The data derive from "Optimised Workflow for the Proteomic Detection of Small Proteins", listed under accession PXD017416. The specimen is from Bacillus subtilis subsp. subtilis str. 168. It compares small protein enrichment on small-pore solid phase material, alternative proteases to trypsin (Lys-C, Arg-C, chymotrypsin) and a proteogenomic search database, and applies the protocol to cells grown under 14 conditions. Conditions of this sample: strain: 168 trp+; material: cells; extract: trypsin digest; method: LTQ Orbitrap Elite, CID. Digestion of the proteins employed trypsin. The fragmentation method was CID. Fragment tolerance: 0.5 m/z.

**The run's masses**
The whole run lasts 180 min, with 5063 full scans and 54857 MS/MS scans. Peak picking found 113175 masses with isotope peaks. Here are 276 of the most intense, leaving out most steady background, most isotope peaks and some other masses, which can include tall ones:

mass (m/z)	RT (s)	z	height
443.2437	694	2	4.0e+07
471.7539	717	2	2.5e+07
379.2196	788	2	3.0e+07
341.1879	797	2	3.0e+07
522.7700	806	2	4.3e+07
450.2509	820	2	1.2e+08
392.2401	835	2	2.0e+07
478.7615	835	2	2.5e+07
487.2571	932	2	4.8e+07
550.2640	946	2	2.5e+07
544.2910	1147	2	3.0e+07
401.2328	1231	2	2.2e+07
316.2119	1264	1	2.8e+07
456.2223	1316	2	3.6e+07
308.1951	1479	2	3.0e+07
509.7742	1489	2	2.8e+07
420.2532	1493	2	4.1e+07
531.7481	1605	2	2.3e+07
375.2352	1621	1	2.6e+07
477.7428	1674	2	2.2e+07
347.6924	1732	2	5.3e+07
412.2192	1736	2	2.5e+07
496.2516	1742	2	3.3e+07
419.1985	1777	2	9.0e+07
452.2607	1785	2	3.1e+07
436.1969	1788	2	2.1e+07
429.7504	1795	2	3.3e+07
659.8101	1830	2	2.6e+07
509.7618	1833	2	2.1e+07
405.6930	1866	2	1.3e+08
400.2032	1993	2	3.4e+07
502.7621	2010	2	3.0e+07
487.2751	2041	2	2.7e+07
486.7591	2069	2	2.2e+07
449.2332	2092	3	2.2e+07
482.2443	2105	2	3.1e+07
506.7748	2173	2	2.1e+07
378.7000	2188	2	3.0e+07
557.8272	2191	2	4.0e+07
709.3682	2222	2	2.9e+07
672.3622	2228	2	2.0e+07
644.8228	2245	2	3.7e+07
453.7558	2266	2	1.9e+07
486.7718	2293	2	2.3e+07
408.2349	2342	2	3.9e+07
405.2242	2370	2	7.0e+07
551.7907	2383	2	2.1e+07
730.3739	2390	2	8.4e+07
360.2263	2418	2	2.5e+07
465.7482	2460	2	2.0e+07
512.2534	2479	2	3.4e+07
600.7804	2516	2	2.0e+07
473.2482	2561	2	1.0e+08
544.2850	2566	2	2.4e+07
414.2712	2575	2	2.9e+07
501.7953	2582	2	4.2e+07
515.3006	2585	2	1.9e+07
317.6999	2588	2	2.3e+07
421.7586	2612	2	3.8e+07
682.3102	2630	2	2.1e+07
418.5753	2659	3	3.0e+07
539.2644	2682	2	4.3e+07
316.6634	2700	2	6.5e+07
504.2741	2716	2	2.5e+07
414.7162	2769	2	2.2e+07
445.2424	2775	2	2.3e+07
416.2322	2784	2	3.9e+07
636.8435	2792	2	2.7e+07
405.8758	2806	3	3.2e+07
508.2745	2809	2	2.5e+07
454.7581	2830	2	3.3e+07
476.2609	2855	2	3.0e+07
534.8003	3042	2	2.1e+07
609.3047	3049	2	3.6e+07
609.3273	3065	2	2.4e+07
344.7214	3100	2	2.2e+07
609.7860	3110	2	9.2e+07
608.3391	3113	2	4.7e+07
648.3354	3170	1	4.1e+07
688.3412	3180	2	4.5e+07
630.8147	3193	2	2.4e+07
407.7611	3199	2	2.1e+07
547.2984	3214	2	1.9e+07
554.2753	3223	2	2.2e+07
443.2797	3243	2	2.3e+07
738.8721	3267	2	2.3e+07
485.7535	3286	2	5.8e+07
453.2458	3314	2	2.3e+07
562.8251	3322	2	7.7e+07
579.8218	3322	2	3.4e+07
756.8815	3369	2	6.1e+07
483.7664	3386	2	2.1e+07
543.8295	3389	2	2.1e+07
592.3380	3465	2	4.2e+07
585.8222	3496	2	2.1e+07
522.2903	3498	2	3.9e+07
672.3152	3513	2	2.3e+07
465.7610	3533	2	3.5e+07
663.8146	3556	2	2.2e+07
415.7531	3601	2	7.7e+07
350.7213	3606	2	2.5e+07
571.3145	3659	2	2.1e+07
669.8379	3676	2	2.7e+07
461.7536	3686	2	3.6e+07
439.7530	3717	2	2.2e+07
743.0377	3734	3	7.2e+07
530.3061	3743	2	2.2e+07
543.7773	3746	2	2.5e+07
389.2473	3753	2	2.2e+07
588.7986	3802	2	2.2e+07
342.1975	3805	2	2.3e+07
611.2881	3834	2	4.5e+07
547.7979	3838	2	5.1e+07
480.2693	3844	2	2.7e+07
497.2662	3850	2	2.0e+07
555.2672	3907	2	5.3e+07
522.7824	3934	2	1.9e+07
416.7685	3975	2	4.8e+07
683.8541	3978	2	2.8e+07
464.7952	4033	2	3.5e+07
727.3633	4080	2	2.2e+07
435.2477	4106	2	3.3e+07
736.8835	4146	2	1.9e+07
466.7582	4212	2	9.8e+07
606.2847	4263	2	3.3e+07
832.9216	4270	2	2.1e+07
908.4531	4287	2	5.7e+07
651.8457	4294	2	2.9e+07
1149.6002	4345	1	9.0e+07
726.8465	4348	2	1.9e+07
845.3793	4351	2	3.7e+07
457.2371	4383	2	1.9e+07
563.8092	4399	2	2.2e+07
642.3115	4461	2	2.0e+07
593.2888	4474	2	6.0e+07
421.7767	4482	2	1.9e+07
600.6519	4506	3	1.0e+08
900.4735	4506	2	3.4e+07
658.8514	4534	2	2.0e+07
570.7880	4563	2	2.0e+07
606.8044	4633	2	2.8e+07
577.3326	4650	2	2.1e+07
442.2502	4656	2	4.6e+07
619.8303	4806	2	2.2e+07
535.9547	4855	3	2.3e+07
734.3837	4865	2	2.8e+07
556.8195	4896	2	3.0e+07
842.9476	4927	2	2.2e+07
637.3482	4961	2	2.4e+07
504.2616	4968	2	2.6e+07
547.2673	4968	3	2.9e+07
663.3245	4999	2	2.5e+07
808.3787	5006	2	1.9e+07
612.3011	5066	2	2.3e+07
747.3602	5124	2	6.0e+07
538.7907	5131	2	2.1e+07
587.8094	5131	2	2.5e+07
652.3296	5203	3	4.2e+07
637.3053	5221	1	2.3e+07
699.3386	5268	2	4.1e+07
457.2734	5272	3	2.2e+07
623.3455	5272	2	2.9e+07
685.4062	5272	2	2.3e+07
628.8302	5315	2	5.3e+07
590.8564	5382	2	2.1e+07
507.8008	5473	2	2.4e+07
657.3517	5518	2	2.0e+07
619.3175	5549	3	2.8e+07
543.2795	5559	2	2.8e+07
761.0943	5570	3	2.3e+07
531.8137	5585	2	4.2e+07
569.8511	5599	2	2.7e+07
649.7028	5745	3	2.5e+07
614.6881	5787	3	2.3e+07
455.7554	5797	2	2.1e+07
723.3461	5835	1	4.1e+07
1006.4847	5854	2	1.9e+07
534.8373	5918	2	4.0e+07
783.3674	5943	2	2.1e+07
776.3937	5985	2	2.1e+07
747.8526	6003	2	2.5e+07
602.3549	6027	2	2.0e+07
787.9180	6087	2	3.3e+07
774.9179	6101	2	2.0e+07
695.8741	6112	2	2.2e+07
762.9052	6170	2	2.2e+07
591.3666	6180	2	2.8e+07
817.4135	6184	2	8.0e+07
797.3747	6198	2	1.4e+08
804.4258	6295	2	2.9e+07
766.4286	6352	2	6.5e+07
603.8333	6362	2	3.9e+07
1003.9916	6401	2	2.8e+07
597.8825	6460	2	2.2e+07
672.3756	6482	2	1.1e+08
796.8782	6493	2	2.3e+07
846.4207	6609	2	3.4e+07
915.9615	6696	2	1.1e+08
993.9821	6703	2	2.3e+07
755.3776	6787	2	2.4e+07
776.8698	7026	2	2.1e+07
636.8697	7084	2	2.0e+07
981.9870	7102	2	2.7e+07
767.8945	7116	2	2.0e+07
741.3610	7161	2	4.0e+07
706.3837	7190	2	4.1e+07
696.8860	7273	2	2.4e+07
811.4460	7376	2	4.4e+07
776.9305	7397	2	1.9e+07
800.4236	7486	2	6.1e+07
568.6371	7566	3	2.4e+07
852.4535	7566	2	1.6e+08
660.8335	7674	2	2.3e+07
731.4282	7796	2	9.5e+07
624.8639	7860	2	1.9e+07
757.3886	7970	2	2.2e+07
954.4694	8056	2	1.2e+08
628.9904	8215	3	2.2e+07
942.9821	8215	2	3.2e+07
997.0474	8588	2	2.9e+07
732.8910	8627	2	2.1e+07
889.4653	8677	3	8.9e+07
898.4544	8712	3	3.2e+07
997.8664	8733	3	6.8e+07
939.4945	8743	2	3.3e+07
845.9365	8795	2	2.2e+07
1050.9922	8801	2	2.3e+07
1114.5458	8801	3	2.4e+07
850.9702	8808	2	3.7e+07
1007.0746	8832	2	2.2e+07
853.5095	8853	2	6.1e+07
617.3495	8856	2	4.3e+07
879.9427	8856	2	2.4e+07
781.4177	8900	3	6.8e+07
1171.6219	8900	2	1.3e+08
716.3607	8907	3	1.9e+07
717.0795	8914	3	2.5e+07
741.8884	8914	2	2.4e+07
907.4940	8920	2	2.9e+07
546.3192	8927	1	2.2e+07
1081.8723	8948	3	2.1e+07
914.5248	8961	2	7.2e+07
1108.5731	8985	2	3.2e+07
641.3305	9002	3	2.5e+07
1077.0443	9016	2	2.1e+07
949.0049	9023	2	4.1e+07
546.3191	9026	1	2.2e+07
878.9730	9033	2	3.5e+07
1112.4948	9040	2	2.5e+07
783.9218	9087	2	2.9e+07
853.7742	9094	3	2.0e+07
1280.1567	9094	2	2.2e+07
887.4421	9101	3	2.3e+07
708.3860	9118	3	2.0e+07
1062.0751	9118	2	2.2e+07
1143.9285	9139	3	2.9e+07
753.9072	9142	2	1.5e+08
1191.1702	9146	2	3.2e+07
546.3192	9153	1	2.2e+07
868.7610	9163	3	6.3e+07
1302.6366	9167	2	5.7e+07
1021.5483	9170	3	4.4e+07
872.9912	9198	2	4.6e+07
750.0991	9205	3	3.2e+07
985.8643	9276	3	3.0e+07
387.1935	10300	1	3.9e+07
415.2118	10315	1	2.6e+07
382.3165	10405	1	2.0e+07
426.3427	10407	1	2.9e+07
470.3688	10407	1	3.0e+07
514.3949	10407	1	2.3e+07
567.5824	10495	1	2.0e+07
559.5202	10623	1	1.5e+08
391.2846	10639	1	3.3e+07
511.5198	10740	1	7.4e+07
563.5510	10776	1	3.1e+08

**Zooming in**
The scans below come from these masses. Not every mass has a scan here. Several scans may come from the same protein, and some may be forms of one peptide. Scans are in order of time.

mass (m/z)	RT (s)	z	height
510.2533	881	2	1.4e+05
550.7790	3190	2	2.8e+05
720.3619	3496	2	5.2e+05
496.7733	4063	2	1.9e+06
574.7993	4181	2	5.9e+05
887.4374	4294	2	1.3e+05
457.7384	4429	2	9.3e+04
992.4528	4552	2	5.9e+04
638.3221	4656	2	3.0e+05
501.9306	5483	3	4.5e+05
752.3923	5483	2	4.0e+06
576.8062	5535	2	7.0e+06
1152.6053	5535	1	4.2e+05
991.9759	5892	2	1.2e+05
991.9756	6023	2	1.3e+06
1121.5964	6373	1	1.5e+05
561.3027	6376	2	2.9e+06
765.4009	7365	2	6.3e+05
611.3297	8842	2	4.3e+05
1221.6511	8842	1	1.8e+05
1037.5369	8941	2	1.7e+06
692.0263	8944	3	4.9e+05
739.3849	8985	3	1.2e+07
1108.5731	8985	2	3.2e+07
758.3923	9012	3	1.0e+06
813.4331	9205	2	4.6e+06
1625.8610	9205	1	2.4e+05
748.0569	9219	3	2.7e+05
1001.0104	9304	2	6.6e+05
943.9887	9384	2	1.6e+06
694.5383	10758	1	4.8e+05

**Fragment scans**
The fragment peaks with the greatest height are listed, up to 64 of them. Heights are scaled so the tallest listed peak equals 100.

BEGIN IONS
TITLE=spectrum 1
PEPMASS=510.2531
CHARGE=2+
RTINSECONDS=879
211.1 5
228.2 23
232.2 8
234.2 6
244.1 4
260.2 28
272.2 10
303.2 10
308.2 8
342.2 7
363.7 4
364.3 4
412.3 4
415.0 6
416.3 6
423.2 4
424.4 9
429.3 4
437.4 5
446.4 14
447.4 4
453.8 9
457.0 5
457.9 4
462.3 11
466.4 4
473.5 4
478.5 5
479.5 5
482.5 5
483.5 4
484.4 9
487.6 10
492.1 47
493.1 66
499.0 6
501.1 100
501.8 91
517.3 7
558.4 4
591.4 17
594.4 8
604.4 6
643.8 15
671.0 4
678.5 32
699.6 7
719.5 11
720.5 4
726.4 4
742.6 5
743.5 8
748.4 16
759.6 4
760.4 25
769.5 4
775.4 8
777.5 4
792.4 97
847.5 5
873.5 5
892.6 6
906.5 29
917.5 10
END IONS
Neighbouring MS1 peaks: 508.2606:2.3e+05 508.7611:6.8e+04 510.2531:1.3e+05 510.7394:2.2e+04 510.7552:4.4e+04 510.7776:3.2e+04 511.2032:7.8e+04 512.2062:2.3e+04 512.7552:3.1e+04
Candidate peptides:
#1 INNSESDLK - 99%
Labelled peaks: 260.2 y2, 462.3 y4, 591.4 y5, 678.5 y6, 792.4 y7, 906.5 y8, 453.8 y8(2+), 228.2 b2, 342.2 b3, 429.3 b4, 558.4 b5, 760.4 b7, 873.5 b8, 775.4 y7-NH3, 211.1 b2-NH3, 412.3 b4-NH3, 743.5 b7-NH3, 501.1 precursor-H2O(2+)

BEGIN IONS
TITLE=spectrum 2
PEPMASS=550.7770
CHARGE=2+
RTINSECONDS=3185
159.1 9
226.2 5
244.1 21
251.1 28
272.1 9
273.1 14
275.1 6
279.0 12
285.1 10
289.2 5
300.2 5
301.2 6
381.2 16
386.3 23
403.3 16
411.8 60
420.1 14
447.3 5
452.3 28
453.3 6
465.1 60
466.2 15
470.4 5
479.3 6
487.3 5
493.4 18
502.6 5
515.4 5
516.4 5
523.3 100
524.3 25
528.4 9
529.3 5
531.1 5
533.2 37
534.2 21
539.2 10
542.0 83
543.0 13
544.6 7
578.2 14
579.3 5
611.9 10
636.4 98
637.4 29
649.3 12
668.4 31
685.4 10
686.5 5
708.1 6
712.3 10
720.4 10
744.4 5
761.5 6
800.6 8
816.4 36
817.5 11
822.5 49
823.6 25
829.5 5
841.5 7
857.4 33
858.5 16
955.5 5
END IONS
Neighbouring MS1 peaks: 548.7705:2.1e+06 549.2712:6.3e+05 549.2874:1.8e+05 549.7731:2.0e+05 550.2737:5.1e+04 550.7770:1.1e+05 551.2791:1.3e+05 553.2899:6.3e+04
Candidate peptides:
#1 DYWIAAHPK - 90%
Labelled peaks: 244.1 y2, 381.2 y3, 452.3 y4, 523.3 y5, 636.4 y6, 822.5 y7, 411.8 y7(2+), 493.4 y8(2+), 279.0 b2, 465.1 b3, 578.2 b4, 649.3 b5, 720.4 b6, 857.4 b7, 226.2 y2-H2O, 447.3 b3-H2O, 251.1 a2, 829.5 a7, 542.0 precursor-H2O(2+), 159.1 W immonium, 453.3 y4 isotope, 466.2 b3 isotope, 524.3 y5 isotope, 579.3 b4 isotope, 637.4 y6 isotope, 823.6 y7 isotope, 858.5 b7 isotope

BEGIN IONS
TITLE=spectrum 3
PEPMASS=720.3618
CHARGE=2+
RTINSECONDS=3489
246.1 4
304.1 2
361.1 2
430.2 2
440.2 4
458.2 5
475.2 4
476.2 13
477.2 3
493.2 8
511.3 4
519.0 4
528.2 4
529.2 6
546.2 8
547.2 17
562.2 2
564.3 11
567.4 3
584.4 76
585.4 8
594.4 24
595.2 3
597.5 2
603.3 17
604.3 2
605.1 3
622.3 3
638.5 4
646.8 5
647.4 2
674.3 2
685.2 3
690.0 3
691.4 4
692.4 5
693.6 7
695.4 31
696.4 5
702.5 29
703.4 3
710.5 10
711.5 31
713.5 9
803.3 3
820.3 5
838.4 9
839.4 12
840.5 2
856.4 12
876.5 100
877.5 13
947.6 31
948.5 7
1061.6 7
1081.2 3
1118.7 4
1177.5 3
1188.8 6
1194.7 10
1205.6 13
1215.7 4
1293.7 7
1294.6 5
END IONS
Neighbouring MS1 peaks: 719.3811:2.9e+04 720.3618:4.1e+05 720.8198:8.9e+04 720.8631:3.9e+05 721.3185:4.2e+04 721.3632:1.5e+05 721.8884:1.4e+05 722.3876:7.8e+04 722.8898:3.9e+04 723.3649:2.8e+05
Candidate peptides:
#1 FSSGNAYEPQIVK - 99%
Labelled peaks: 246.1 y2, 584.4 y5, 713.5 y6, 876.5 y7, 947.6 y8, 1061.6 y9, 1118.7 y10, 1205.6 y11, 603.3 y11(2+), 493.2 b5, 564.3 b6, 856.4 b8, 1194.7 b11, 1293.7 b12, 567.4 y5-NH3, 594.4 y11-H2O(2+), 361.1 b4-H2O, 475.2 b5-H2O, 476.2 b5-NH3, 546.2 b6-H2O, 547.2 b6-NH3, 710.5 b7-NH3, 838.4 b8-H2O, 839.4 b8-NH3, 1177.5 b11-NH3, 711.5 precursor-H2O(2+), 477.2 b5-NH3 isotope, 585.4 y5 isotope, 840.5 b8-NH3 isotope, 877.5 y7 isotope, 948.5 y8 isotope, 1294.6 b12 isotope

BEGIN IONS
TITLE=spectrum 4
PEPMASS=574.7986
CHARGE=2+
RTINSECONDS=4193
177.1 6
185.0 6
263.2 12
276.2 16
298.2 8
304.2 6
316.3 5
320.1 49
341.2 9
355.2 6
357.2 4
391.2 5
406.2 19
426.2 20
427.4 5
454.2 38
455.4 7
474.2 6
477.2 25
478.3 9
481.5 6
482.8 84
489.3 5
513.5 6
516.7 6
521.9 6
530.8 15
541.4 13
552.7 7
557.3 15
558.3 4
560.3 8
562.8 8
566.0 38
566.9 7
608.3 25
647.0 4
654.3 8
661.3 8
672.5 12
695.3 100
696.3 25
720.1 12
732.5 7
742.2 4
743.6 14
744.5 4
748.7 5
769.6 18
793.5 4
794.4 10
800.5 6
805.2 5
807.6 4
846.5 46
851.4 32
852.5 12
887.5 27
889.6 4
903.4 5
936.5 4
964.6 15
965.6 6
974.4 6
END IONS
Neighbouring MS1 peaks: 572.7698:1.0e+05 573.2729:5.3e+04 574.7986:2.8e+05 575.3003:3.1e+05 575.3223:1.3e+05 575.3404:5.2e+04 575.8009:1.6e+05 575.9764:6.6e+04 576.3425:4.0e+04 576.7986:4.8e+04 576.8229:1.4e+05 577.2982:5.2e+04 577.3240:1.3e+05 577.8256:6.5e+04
Candidate peptides:
#1 AILGVSMAC(cam)AR - 99%
Labelled peaks: 406.2 y3, 477.2 y4, 608.3 y5, 695.3 y6, 794.4 y7, 851.4 y8, 426.2 y8(2+), 964.6 y9, 482.8 y9(2+), 185.0 b2, 298.2 b3, 355.2 b4, 454.2 b5, 541.4 b6, 672.5 b7, 743.6 b8, 903.4 b9, 974.4 b10, 566.0 precursor-H2O(2+), 455.4 b5 isotope, 478.3 y4 isotope, 696.3 y6 isotope, 744.5 b8 isotope, 852.5 y8 isotope, 965.6 y9 isotope

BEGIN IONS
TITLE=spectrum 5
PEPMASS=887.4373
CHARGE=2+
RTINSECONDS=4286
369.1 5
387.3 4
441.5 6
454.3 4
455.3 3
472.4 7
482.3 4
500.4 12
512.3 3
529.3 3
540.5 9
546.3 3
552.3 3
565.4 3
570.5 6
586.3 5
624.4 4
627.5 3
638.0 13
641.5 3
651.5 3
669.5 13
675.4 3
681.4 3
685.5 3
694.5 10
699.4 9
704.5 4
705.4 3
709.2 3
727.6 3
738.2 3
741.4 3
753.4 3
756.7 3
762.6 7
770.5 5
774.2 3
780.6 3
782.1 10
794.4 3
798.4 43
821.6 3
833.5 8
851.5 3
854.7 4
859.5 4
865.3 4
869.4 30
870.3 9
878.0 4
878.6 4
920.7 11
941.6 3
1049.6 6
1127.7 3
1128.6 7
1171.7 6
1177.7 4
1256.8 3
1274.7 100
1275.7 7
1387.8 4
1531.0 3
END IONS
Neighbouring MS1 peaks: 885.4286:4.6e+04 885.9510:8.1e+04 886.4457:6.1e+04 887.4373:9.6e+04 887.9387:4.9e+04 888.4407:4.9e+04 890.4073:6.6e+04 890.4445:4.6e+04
Candidate peptides:
#1 TGIDLPQESAGMQTTPK - 99%
Labelled peaks: 762.6 y7, 833.5 y8, 920.7 y9, 1049.6 y10, 1177.7 y11, 1274.7 y12, 638.0 y12(2+), 1387.8 y13, 694.5 y13(2+), 387.3 b4, 500.4 b5, 941.6 b9, 1256.8 y12-H2O, 482.3 b5-H2O, 472.4 a5, 878.6 precursor-H2O(2+), 1275.7 y12 isotope

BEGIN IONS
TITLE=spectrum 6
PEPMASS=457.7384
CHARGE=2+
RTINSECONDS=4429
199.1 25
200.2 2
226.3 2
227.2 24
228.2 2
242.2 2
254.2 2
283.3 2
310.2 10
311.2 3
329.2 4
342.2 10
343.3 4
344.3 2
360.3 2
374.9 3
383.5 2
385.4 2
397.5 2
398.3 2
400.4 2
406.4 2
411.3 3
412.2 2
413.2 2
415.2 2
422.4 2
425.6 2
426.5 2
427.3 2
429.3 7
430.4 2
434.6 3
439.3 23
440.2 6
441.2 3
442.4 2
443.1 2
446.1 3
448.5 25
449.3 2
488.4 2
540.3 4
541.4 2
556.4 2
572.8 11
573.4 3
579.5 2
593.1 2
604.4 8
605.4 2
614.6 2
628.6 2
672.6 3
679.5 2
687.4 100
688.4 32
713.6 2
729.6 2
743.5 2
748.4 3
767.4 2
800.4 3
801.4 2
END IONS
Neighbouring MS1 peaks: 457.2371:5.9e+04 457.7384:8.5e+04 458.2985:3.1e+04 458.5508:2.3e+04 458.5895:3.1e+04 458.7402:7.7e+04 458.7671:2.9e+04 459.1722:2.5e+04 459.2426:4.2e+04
Candidate peptides: no confident match

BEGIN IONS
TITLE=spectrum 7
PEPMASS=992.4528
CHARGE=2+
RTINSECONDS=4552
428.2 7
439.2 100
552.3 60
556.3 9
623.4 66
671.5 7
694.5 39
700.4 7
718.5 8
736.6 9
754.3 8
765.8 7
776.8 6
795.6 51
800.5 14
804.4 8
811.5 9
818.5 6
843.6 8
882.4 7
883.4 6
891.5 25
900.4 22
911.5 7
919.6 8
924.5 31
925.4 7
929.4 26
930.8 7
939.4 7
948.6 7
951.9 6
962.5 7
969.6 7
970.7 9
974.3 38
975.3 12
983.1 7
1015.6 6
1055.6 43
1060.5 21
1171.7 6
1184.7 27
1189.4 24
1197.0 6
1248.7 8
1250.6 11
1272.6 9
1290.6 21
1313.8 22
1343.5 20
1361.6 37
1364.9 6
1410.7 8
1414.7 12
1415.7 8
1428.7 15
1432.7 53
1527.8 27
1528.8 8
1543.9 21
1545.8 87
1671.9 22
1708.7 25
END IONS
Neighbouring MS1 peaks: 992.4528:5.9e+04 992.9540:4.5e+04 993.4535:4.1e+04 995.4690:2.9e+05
Candidate peptides:
#1 AIQQDDEEMETAAIYTR - 99%
Labelled peaks: 439.2 y3, 552.3 y4, 623.4 y5, 694.5 y6, 795.6 y7, 924.5 y8, 1055.6 y9, 1184.7 y10, 1313.8 y11, 1428.7 y12, 1543.9 y13, 1671.9 y14, 900.4 y15(2+), 556.3 b5, 671.5 b6, 800.5 b7, 929.4 b8, 1060.5 b9, 1189.4 b10, 1290.6 b11, 1361.6 b12, 1432.7 b13, 1545.8 b14, 1708.7 b15, 1410.7 y12-H2O, 891.5 y15-H2O(2+), 911.5 b8-H2O, 1272.6 b11-H2O, 1343.5 b12-H2O, 1414.7 b13-H2O, 1527.8 b14-H2O, 925.4 y8 isotope

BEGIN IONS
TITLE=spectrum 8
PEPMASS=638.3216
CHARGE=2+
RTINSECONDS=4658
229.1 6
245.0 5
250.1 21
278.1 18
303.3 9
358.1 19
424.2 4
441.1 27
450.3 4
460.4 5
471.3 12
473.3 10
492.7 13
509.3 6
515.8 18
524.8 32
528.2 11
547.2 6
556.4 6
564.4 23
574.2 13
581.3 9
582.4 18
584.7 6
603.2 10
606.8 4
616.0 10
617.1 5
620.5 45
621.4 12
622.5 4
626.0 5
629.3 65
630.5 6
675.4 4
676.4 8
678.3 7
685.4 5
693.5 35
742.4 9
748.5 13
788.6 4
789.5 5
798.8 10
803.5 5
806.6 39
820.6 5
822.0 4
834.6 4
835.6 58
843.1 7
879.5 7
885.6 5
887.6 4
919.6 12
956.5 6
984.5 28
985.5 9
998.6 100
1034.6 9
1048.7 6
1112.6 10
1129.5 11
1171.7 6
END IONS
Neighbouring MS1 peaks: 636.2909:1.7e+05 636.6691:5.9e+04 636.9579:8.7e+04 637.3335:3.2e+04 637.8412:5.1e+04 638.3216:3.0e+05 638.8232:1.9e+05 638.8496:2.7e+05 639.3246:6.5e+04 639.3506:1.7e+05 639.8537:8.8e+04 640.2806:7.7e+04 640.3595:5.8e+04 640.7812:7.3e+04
Candidate peptides:
#1 NYYSQFGLGVK - 99%
Labelled peaks: 303.3 y3, 473.3 y5, 620.5 y6, 748.5 y7, 835.6 y8, 998.6 y9, 581.3 y10(2+), 278.1 b2, 441.1 b3, 528.2 b4, 803.5 b6, 1129.5 b10, 229.1 y2-NH3, 424.2 b3-NH3, 956.5 b8-NH3, 1112.6 b10-NH3, 250.1 a2, 629.3 precursor-H2O(2+), 621.4 y6 isotope

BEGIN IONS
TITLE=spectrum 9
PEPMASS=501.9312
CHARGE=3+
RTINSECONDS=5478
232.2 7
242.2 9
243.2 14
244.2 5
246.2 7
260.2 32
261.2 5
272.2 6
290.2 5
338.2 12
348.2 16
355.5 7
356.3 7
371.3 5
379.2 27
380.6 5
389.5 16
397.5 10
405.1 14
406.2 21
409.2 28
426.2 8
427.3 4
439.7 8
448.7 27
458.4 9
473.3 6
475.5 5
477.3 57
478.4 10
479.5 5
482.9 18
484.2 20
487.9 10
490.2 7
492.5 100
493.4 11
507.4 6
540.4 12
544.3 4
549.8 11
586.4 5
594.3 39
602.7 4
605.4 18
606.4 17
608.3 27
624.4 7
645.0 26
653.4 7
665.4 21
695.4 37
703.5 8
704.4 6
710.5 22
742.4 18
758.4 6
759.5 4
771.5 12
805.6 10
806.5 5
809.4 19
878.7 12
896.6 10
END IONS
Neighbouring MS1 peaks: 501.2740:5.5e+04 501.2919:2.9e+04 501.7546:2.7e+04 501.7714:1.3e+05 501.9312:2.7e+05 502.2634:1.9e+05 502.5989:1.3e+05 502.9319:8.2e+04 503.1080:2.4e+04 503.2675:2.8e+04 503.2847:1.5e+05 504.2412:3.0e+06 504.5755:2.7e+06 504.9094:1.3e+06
Compared with scan 4, the neutral mass is about 355.19 Da heavier. Recurring here: scan 4's y3, y4, y5, y6, y8(2+) and y9(2+). Shifted by that mass: that scan's b2 to 540.4 (b6 here), b3 to 653.4 (b7 here), b4 to 710.5 (b8 here), b5 to 809.4 (b9 here), b6 to 896.6 (b10 here).
Candidate peptides:
#1 LGANAILGVSMAC(cam)AR - 99%
Labelled peaks: 246.2 y2, 406.2 y3, 477.3 y4, 608.3 y5, 695.4 y6, 348.2 y6(2+), 426.2 y8(2+), 482.9 y9(2+), 242.2 b3, 356.3 b4, 540.4 b6, 653.4 b7, 710.5 b8, 809.4 b9, 896.6 b10, 448.7 b10(2+), 549.8 b12(2+), 665.4 b14(2+), 338.2 b4-H2O, 409.2 b5-H2O, 478.4 y4 isotope

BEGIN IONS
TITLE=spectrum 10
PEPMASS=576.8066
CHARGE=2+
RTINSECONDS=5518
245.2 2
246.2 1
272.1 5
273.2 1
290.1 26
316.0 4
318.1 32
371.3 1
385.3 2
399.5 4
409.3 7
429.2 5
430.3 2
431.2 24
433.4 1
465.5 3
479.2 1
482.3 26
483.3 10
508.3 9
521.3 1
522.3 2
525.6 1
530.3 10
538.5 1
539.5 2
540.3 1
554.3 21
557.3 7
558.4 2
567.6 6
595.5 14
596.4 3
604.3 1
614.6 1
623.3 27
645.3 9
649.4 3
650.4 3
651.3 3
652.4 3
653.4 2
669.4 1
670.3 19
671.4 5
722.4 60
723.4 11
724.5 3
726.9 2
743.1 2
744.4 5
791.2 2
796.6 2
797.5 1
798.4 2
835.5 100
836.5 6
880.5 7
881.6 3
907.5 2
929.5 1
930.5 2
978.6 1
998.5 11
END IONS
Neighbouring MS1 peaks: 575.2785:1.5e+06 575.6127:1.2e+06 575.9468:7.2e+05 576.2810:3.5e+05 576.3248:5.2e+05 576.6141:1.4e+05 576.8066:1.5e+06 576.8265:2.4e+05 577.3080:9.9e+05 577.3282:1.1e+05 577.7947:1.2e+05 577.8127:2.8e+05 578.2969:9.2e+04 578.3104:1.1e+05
Candidate peptides:
#1 (cam)-PYIVDVYAR - 85%
Labelled peaks: 409.3 y3, 508.3 y4, 623.3 y5, 722.4 y6, 835.5 y7, 998.5 y8, 318.1 b2, 431.2 b3, 530.3 b4, 645.3 b5, 744.4 b6, 907.5 b7, 290.1 a2, 723.4 y6 isotope, 836.5 y7 isotope

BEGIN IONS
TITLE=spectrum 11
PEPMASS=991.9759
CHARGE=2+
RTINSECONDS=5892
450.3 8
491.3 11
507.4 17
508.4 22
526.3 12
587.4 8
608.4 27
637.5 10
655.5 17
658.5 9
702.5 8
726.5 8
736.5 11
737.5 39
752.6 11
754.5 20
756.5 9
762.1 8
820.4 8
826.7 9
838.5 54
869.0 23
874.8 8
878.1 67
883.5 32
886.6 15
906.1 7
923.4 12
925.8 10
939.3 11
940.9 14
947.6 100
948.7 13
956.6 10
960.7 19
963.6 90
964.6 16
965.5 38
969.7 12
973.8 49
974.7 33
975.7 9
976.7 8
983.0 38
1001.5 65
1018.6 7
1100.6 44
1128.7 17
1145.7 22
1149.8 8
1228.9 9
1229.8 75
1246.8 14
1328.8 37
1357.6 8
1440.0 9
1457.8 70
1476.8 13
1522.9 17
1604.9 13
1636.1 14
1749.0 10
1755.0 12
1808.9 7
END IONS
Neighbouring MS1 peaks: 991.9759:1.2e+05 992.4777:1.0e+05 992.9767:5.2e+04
Candidate peptides:
#1 (cam)-GNPTVEVEVYTETGAFGR - 60%
Labelled peaks: 450.3 y4, 507.4 y5, 608.4 y6, 737.5 y7, 838.5 y8, 1001.5 y9, 1100.6 y10, 1229.8 y11, 1328.8 y12, 1457.8 y13, 1755.0 y16, 878.1 y16(2+), 526.3 b5, 655.5 b6, 754.5 b7, 883.5 b8, 1145.7 b10, 1246.8 b11, 1476.8 b13, 1604.9 b15, 1808.9 b17, 869.0 y16-H2O(2+), 508.4 b5-H2O, 637.5 b6-H2O, 736.5 b7-H2O, 965.5 b9-NH3, 1128.7 b10-NH3, 1357.6 b12-H2O, 726.5 a7, 983.0 precursor-H2O(2+)

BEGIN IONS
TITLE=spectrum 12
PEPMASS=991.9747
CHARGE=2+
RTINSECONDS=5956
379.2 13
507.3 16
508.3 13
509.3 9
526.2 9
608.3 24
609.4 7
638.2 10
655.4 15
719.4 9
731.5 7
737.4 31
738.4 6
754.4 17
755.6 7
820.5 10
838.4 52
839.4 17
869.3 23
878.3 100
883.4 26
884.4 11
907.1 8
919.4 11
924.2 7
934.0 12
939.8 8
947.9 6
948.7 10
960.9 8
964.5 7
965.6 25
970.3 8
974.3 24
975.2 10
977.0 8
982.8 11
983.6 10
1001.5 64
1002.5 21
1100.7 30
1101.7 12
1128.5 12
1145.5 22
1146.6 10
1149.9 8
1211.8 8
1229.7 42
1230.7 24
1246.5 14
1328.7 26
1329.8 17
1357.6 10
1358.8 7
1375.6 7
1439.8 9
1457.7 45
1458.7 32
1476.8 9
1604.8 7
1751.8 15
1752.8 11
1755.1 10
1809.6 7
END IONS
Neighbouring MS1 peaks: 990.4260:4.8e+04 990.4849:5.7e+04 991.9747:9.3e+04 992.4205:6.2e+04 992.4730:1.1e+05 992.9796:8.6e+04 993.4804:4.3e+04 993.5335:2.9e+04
Candidate peptides:
#1 (cam)-GNPTVEVEVYTETGAFGR - 70%
Labelled peaks: 379.2 y3, 507.3 y5, 608.3 y6, 737.4 y7, 838.4 y8, 1001.5 y9, 1100.7 y10, 1229.7 y11, 1328.7 y12, 1457.7 y13, 878.3 y16(2+), 526.2 b5, 655.4 b6, 754.4 b7, 883.4 b8, 1145.5 b10, 1375.6 b12, 1476.8 b13, 1604.8 b15, 1751.8 b16, 719.4 y7-H2O, 1439.8 y13-H2O, 638.2 b6-NH3, 964.5 b9-H2O, 965.6 b9-NH3, 1128.5 b10-NH3, 1357.6 b12-H2O, 820.5 y8-H2O or y15-H2O(2+), 982.8 precursor-H2O(2+), 609.4 y6 isotope, 738.4 y7 isotope, 755.6 b7 isotope, 839.4 y8 isotope, 884.4 b8 isotope, 1002.5 y9 isotope, 1101.7 y10 isotope, 1146.6 b10 isotope, 1230.7 y11 isotope, 1329.8 y12 isotope, 1458.7 y13 isotope, 1752.8 b16 isotope

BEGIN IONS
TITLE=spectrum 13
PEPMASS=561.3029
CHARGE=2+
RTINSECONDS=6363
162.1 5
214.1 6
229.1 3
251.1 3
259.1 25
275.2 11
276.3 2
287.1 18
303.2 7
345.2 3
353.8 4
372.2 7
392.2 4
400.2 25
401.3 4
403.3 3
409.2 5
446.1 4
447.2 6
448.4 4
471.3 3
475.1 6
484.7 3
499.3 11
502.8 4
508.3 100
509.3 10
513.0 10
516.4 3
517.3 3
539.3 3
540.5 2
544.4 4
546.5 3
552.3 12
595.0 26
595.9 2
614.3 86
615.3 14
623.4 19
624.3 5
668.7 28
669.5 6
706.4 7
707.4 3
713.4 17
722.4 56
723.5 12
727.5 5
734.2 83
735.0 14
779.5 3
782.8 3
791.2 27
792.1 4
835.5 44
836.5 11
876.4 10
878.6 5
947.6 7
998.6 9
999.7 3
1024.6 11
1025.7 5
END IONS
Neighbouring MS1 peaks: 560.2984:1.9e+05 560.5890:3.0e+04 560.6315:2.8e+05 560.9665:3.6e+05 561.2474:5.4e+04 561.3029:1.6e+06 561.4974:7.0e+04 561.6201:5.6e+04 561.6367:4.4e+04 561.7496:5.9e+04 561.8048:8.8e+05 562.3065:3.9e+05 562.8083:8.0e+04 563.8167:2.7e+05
Relative to scan 10, this peptide measures about 31.01 Da lighter. Shared peaks include that scan's y3, y4, y5, y6, y7 and y8. Shifted by that mass: that scan's b2 to 287.1, b3 to 400.2, b4 to 499.3, b5 to 614.3, b6 to 713.4.
Candidate peptides:
#1 (+26)-PYIVDVYAR - 85%
Labelled peaks: 409.2 y3, 508.3 y4, 623.4 y5, 722.4 y6, 835.5 y7, 998.6 y8, 287.1 b2, 400.2 b3, 499.3 b4, 614.3 b5, 713.4 b6, 876.4 b7, 947.6 b8, 229.1 y2-NH3, 392.2 y3-NH3, 259.1 a2, 372.2 a3, 471.3 a4, 552.3 precursor-H2O(2+), 401.3 b3 isotope, 509.3 y4 isotope, 615.3 b5 isotope, 624.3 y5 isotope, 723.5 y6 isotope, 836.5 y7 isotope, 999.7 y8 isotope

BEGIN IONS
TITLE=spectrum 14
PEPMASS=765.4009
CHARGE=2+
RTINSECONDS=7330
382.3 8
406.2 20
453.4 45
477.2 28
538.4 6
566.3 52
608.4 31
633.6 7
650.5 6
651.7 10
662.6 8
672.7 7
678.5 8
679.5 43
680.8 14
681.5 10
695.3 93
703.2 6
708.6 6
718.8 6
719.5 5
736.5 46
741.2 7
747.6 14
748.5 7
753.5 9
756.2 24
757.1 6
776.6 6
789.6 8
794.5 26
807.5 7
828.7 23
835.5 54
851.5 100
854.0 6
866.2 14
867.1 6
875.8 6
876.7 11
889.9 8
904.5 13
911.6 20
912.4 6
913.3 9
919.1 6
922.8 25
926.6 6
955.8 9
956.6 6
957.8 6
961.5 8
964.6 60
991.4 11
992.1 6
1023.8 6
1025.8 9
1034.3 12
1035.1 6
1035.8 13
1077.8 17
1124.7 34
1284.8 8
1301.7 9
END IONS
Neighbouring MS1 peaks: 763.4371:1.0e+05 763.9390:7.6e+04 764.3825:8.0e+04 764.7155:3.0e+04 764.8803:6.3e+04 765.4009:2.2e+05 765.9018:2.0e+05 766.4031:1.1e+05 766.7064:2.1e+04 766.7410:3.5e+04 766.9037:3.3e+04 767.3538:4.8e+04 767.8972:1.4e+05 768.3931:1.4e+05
Candidate peptides: no reliable match

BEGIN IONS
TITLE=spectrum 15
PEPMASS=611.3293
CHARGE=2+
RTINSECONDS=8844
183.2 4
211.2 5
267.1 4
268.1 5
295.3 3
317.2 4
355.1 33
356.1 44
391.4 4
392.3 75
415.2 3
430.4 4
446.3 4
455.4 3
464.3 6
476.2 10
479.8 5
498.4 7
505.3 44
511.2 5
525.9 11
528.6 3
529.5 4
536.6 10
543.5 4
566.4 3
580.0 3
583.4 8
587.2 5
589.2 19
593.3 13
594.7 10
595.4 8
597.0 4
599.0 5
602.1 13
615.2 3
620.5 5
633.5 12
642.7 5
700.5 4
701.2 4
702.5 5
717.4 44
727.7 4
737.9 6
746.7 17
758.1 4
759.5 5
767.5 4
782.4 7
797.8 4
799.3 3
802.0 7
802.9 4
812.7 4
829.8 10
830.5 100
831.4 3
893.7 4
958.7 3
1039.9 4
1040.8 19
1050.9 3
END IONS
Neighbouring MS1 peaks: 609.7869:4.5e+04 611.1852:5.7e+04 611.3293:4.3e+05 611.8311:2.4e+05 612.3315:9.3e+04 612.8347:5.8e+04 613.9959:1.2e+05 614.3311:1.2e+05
Candidate peptides:
#1 AAADFLQIPLY - 99%
Labelled peaks: 295.3 y2, 392.3 y3, 505.3 y4, 633.5 y5, 746.7 y6, 893.7 y7, 476.2 b5, 589.2 b6, 717.4 b7, 830.5 b8, 1040.8 b10, 831.4 b8 isotope

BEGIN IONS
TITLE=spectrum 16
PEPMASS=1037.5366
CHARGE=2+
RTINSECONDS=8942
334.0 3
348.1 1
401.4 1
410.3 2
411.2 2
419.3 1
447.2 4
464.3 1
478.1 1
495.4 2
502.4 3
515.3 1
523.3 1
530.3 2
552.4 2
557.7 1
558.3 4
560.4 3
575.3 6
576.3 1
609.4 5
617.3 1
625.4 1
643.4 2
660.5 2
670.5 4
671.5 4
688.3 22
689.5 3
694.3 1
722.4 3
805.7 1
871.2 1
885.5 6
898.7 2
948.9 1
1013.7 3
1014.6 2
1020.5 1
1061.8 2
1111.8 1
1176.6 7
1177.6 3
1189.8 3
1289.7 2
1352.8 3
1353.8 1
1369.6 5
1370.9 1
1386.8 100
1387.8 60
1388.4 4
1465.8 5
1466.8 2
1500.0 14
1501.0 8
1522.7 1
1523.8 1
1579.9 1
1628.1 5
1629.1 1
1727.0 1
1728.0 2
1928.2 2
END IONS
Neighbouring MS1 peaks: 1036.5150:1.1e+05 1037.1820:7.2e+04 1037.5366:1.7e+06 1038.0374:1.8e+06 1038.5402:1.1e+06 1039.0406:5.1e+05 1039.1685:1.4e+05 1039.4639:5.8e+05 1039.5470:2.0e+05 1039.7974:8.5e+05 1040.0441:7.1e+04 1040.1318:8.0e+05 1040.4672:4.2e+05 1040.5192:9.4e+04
Candidate peptides:
#1 ADFLQIPLYQYLGGFNSK - 99%
Labelled peaks: 552.4 y5, 609.4 y6, 722.4 y7, 885.5 y8, 1013.7 y9, 1176.6 y10, 1386.8 y12, 1500.0 y13, 1628.1 y14, 334.0 b3, 447.2 b4, 575.3 b5, 688.3 b6, 898.7 b8, 1061.8 b9, 1189.8 b10, 1352.8 b11, 1465.8 b12, 1369.6 y12-NH3, 558.3 b5-NH3, 670.5 b6-H2O, 671.5 b6-NH3, 576.3 b5 isotope, 689.5 b6 isotope, 1014.6 y9 isotope, 1177.6 y10 isotope, 1353.8 b11 isotope, 1387.8 y12 isotope, 1466.8 b12 isotope, 1501.0 y13 isotope, 1629.1 y14 isotope

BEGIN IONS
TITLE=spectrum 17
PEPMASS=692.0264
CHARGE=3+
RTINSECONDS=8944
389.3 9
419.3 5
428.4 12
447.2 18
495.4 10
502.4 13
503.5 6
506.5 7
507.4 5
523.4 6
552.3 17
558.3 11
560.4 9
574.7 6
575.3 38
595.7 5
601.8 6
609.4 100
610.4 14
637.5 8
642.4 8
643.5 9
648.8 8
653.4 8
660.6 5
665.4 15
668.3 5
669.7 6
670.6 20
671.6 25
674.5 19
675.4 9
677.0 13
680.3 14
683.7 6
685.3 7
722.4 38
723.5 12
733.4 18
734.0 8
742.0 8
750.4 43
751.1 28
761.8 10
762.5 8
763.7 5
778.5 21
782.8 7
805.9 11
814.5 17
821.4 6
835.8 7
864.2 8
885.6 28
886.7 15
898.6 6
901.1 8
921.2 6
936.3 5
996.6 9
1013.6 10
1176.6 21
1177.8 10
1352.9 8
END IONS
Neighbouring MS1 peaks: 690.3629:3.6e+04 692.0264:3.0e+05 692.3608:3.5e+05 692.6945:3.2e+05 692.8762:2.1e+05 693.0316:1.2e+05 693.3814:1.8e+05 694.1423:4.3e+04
Same neutral mass as scan 16, at another charge and at about the same time. Recurring here: that scan's b4, b5, b8, y5, y6, y7, y9 and y10.
Candidate peptides:
#1 ADFLQIPLYQYLGGFNSK - 99%
Labelled peaks: 495.4 y4, 552.3 y5, 609.4 y6, 722.4 y7, 1013.6 y9, 1176.6 y10, 750.4 y13(2+), 814.5 y14(2+), 447.2 b4, 575.3 b5, 898.6 b8, 677.0 b11(2+), 733.4 b12(2+), 761.8 b13(2+), 864.2 b15(2+), 921.2 b16(2+), 558.3 b5-NH3, 419.3 a4, 610.4 y6 isotope, 723.5 y7 isotope

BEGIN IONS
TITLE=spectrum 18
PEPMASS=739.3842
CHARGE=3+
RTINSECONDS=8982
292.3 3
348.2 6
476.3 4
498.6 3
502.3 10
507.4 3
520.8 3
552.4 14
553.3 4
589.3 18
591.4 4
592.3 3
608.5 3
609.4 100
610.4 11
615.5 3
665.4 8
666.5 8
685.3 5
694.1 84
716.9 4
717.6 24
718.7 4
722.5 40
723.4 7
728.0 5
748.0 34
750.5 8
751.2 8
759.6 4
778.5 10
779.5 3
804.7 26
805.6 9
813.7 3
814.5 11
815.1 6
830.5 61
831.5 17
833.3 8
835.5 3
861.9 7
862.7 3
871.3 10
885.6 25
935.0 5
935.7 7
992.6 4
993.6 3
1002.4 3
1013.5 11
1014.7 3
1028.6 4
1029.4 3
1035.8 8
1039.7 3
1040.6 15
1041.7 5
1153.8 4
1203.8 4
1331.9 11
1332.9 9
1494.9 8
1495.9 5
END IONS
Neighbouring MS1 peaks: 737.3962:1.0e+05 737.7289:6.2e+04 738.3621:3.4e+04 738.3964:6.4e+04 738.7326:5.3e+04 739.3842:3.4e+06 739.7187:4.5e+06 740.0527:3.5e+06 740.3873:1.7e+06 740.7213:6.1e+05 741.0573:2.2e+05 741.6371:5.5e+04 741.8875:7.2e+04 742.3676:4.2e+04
Relative to scan 16, the neutral mass is about 142.07 Da heavier. The peaks in common include that scan's y5, y6, y7, y8 and y9. Moved by the same mass: scan 16's b3 to 476.3 (b5 here), b4 to 589.3 (b6 here), b5 to 717.6 (b7 here), b6 to 830.5 (b8 here), b8 to 1040.6 (b10 here).
Candidate peptides:
#1 AAADFLQIPLYQYLGGFNSK - 99%
Labelled peaks: 348.2 y3, 552.4 y5, 609.4 y6, 722.5 y7, 885.6 y8, 1013.5 y9, 507.4 y9(2+), 694.1 y12(2+), 750.5 y13(2+), 814.5 y14(2+), 871.3 y15(2+), 1002.4 y17(2+), 476.3 b5, 589.3 b6, 717.6 b7, 830.5 b8, 1040.6 b10, 520.8 b10(2+), 1203.8 b11, 1331.9 b12, 666.5 b12(2+), 1494.9 b13, 748.0 b13(2+), 804.7 b14(2+), 833.3 b15(2+), 935.0 b17(2+), 1035.8 b19(2+), 591.4 y6-H2O, 553.3 y5 isotope, 610.4 y6 isotope, 718.7 b7 isotope, 723.4 y7 isotope, 831.5 b8 isotope, 1014.7 y9 isotope, 1041.7 b10 isotope, 1332.9 b12 isotope, 1495.9 b13 isotope

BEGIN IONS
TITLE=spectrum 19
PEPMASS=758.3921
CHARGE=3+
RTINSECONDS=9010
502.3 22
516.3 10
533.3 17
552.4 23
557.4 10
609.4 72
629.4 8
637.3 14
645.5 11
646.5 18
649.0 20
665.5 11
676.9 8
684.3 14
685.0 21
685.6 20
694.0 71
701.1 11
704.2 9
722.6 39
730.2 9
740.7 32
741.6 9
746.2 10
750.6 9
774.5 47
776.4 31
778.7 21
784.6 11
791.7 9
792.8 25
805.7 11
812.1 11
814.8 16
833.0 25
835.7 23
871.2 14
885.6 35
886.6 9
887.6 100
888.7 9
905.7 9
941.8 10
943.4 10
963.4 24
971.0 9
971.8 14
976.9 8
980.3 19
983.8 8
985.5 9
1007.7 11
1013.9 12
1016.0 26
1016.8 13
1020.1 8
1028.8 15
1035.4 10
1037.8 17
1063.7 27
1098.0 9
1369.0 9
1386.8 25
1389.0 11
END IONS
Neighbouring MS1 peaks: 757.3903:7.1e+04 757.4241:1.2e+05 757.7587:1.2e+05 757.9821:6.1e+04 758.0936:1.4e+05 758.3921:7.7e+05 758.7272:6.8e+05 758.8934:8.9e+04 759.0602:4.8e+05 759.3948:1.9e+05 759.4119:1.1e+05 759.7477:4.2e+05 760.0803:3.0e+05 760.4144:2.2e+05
Compared with scan 18, the neutral mass is about 57.02 Da heavier. Shared peaks include that scan's y5, y6, y7, y8, y12(2+), y13(2+), y14(2+) and y15(2+). Shifted by that mass, divided by the ion's charge: scan 18's b5 to 533.3, b6 to 646.5, b7 to 774.5, b8 to 887.6, b13(2+) to 776.4.
Candidate peptides:
#1 (cam)-AAADFLQIPLYQYLGGFNSK - 55%
Labelled peaks: 552.4 y5, 609.4 y6, 722.6 y7, 885.6 y8, 645.5 y11(2+), 1386.8 y12, 694.0 y12(2+), 750.6 y13(2+), 814.8 y14(2+), 871.2 y15(2+), 1037.8 y18(2+), 533.3 b5, 646.5 b6, 774.5 b7, 887.6 b8, 776.4 b13(2+), 833.0 b14(2+), 886.6 y8 isotope, 888.7 b8 isotope

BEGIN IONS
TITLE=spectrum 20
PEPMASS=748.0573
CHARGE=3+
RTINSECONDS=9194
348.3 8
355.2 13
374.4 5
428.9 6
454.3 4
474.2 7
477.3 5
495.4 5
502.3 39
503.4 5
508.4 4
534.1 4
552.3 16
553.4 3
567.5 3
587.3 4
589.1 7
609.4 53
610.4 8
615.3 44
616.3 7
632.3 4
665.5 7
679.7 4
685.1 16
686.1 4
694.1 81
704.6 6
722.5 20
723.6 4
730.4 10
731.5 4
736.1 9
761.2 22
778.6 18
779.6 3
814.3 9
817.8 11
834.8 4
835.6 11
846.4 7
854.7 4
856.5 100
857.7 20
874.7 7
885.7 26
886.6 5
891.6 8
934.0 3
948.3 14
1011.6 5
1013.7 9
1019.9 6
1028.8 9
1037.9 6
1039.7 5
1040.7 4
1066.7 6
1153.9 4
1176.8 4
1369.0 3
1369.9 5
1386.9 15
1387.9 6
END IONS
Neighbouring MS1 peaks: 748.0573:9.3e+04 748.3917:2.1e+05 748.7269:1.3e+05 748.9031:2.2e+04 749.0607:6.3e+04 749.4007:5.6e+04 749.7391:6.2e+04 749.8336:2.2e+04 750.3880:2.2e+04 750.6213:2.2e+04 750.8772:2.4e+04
Relative to scan 18, this peptide measures about 26.02 Da heavier. The peaks in common include that scan's y3, y5, y6, y7, y8, y9, y12(2+) and y14(2+). Shifted by that mass, divided by the ion's charge: that scan's b5 to 502.3, b8 to 856.5, b10 to 1066.7, b10(2+) to 534.1, b13(2+) to 761.2.
Candidate peptides:
#1 (+26)-AAADFLQIPLYQYLGGFNSK - 90%
Labelled peaks: 348.3 y3, 495.4 y4, 552.3 y5, 609.4 y6, 722.5 y7, 885.7 y8, 1013.7 y9, 1176.8 y10, 694.1 y12(2+), 814.3 y14(2+), 355.2 b4, 502.3 b5, 856.5 b8, 1066.7 b10, 534.1 b10(2+), 761.2 b13(2+), 817.8 b14(2+), 874.7 b16(2+), 948.3 b17(2+), 477.3 y4-H2O, 685.1 y12-H2O(2+), 1028.8 y18-H2O(2+), 1039.7 b19-H2O(2+), 615.3 b6 or b11(2+), 503.4 b5 isotope, 553.4 y5 isotope, 610.4 y6 isotope, 723.6 y7 isotope, 857.7 b8 isotope, 886.6 y8 isotope

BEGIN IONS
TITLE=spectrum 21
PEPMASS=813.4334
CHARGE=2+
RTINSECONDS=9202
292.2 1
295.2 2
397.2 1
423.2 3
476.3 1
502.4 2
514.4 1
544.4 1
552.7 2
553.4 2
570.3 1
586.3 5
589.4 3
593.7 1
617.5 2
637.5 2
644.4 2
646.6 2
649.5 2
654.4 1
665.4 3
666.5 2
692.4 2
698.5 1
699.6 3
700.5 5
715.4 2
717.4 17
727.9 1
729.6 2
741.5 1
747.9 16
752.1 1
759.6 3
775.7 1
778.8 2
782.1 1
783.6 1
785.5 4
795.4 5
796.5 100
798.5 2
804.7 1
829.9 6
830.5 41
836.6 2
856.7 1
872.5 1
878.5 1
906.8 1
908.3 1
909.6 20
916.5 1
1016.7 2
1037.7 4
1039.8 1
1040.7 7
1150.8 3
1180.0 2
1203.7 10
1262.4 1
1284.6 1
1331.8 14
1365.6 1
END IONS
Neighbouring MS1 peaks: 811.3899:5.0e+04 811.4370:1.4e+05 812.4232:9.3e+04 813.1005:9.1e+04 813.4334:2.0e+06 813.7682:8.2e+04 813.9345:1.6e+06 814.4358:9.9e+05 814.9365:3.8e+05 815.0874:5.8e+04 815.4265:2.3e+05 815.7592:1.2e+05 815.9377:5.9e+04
Against scan 15, this peptide measures about 404.21 Da heavier. The peaks in common include that scan's b6, b7, b8 and b10. Shifted by that mass: scan 15's y2 to 699.6 (y5 here), y3 to 796.5 (y6 here), y4 to 909.6 (y7 here), y5 to 1037.7 (y8 here), y6 to 1150.8 (y9 here).
Candidate peptides:
#1 AAADFLQIPLYQYL - 99%
Labelled peaks: 423.2 y3, 586.3 y4, 699.6 y5, 796.5 y6, 909.6 y7, 1037.7 y8, 1150.8 y9, 589.4 b6, 717.4 b7, 830.5 b8, 1040.7 b10, 1203.7 b11, 1331.8 b12, 700.5 b7-NH3

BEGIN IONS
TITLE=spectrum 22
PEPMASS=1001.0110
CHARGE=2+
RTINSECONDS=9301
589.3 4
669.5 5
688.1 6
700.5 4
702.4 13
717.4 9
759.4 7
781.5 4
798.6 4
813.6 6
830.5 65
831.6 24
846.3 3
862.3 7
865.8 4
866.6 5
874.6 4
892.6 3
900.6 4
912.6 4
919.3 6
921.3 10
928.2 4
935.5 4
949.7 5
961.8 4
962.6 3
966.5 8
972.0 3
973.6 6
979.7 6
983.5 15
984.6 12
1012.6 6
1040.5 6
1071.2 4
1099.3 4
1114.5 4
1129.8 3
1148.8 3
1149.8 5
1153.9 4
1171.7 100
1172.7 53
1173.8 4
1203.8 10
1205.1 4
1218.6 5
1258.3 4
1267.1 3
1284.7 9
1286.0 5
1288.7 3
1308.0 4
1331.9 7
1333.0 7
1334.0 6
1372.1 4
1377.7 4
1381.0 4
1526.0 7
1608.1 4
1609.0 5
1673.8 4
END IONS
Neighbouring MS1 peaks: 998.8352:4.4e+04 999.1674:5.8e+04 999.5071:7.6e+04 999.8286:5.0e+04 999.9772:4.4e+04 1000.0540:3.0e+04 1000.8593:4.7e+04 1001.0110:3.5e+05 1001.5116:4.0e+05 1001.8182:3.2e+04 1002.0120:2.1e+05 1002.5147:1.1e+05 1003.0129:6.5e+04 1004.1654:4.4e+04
Relative to scan 18, this peptide measures about 215.12 Da lighter. Recurring here: that scan's b6, b7, b8, b11 and b12. Shifted by that mass: scan 18's y9 to 798.6 (y7 here).
Candidate peptides:
#1 AAADFLQIPLYQYLGGFN - 85%
Labelled peaks: 798.6 y7, 1171.7 y10, 1284.7 y11, 1526.0 y13, 589.3 b6, 717.4 b7, 830.5 b8, 1203.8 b11, 1331.9 b12, 1608.1 b14, 781.5 y7-NH3, 700.5 b7-NH3, 813.6 b8-NH3, 1012.6 a10, 831.6 b8 isotope, 1172.7 y10 isotope, 1333.0 b12 isotope, 1609.0 b14 isotope

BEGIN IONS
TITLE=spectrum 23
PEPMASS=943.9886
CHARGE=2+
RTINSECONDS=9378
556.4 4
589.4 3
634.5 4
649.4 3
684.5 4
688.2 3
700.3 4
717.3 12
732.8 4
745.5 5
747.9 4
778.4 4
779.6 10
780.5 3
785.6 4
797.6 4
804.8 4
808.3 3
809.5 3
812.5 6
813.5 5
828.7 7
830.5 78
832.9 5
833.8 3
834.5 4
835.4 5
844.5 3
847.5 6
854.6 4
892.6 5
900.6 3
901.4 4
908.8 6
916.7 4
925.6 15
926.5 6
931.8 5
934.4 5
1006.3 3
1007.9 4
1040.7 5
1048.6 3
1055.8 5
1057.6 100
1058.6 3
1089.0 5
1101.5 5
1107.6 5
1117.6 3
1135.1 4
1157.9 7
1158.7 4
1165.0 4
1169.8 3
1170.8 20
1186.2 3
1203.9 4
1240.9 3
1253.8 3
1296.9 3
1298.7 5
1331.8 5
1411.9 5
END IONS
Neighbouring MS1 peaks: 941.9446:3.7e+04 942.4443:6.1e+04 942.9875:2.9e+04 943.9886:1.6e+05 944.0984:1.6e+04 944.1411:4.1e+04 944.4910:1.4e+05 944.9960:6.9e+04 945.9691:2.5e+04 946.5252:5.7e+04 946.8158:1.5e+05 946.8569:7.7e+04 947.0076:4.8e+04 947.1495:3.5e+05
Against scan 22, this peptide measures about 114.04 Da lighter. The peaks in common include scan 22's b6, b7, b8 and b12. Shifted by that mass: that scan's y7 to 684.5 (y6 here), y10 to 1057.6 (y9 here), y11 to 1170.8 (y10 here), y13 to 1411.9 (y12 here).
Candidate peptides:
#1 AAADFLQIPLYQYLGGF - 90%
Labelled peaks: 556.4 y5, 684.5 y6, 847.5 y7, 1057.6 y9, 1170.8 y10, 1298.7 y11, 1411.9 y12, 589.4 b6, 717.3 b7, 830.5 b8, 1331.8 b12, 700.3 b7-NH3, 812.5 b8-H2O, 1058.6 y9 isotope

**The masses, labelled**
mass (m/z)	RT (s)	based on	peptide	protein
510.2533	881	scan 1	INNSESDLK	pbpH
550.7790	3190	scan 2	DYWIAAHPK	pbpH
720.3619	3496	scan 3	FSSGNAYEPQIVK	pbpH
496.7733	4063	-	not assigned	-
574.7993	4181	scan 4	AILGVSMAC(cam)AR	eno
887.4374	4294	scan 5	TGIDLPQESAGMQTTPK	pbpH
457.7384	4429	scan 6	not assigned	-
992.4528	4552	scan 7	AIQQDDEEMETAAIYTR	pbpH
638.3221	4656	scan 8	NYYSQFGLGVK	pbpH
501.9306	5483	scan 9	LGANAILGVSMAC(cam)AR	eno
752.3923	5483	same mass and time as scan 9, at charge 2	LGANAILGVSMAC(cam)AR	eno
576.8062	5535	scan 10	(cam)-PYIVDVYAR	eno
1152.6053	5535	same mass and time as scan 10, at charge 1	(cam)-PYIVDVYAR	eno
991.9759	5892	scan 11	(cam)-GNPTVEVEVYTETGAFGR (uncertain)	eno, if the peptide is right
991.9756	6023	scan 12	(cam)-GNPTVEVEVYTETGAFGR (uncertain)	eno, if the peptide is right
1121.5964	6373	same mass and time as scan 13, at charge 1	(+26)-PYIVDVYAR	eno
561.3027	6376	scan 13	(+26)-PYIVDVYAR	eno
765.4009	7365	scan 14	not assigned	-
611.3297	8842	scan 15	AAADFLQIPLY	eno
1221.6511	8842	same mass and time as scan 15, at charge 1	AAADFLQIPLY	eno
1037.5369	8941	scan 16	ADFLQIPLYQYLGGFNSK	eno
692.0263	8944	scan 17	ADFLQIPLYQYLGGFNSK	eno
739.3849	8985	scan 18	AAADFLQIPLYQYLGGFNSK	eno
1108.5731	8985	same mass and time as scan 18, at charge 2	AAADFLQIPLYQYLGGFNSK	eno
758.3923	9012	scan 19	(cam)-AAADFLQIPLYQYLGGFNSK (uncertain)	eno, if the peptide is right
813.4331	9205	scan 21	AAADFLQIPLYQYL	eno
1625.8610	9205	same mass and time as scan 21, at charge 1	AAADFLQIPLYQYL	eno
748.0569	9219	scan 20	(+26)-AAADFLQIPLYQYLGGFNSK	eno
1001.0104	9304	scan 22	AAADFLQIPLYQYLGGFN	eno
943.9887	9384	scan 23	AAADFLQIPLYQYLGGF	eno
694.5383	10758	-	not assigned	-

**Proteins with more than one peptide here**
- Scans 1, 2, 3, 5, 7 and 8: 6 peptides of Penicillin-binding protein H (pbpH, Q796K8). These scans cover residues 125-133, 166-195, 502-529 and 597-605 of its 704 residues.
- Scans 4, 9, 10, 13, 15, 16, 17, 18, 20, 21, 22 and 23: 9 peptides of Enolase (eno, P37869). These scans cover residues 2-10 and 106-140 of its 430 residues. Scans 11, 12 and 19 may belong here too.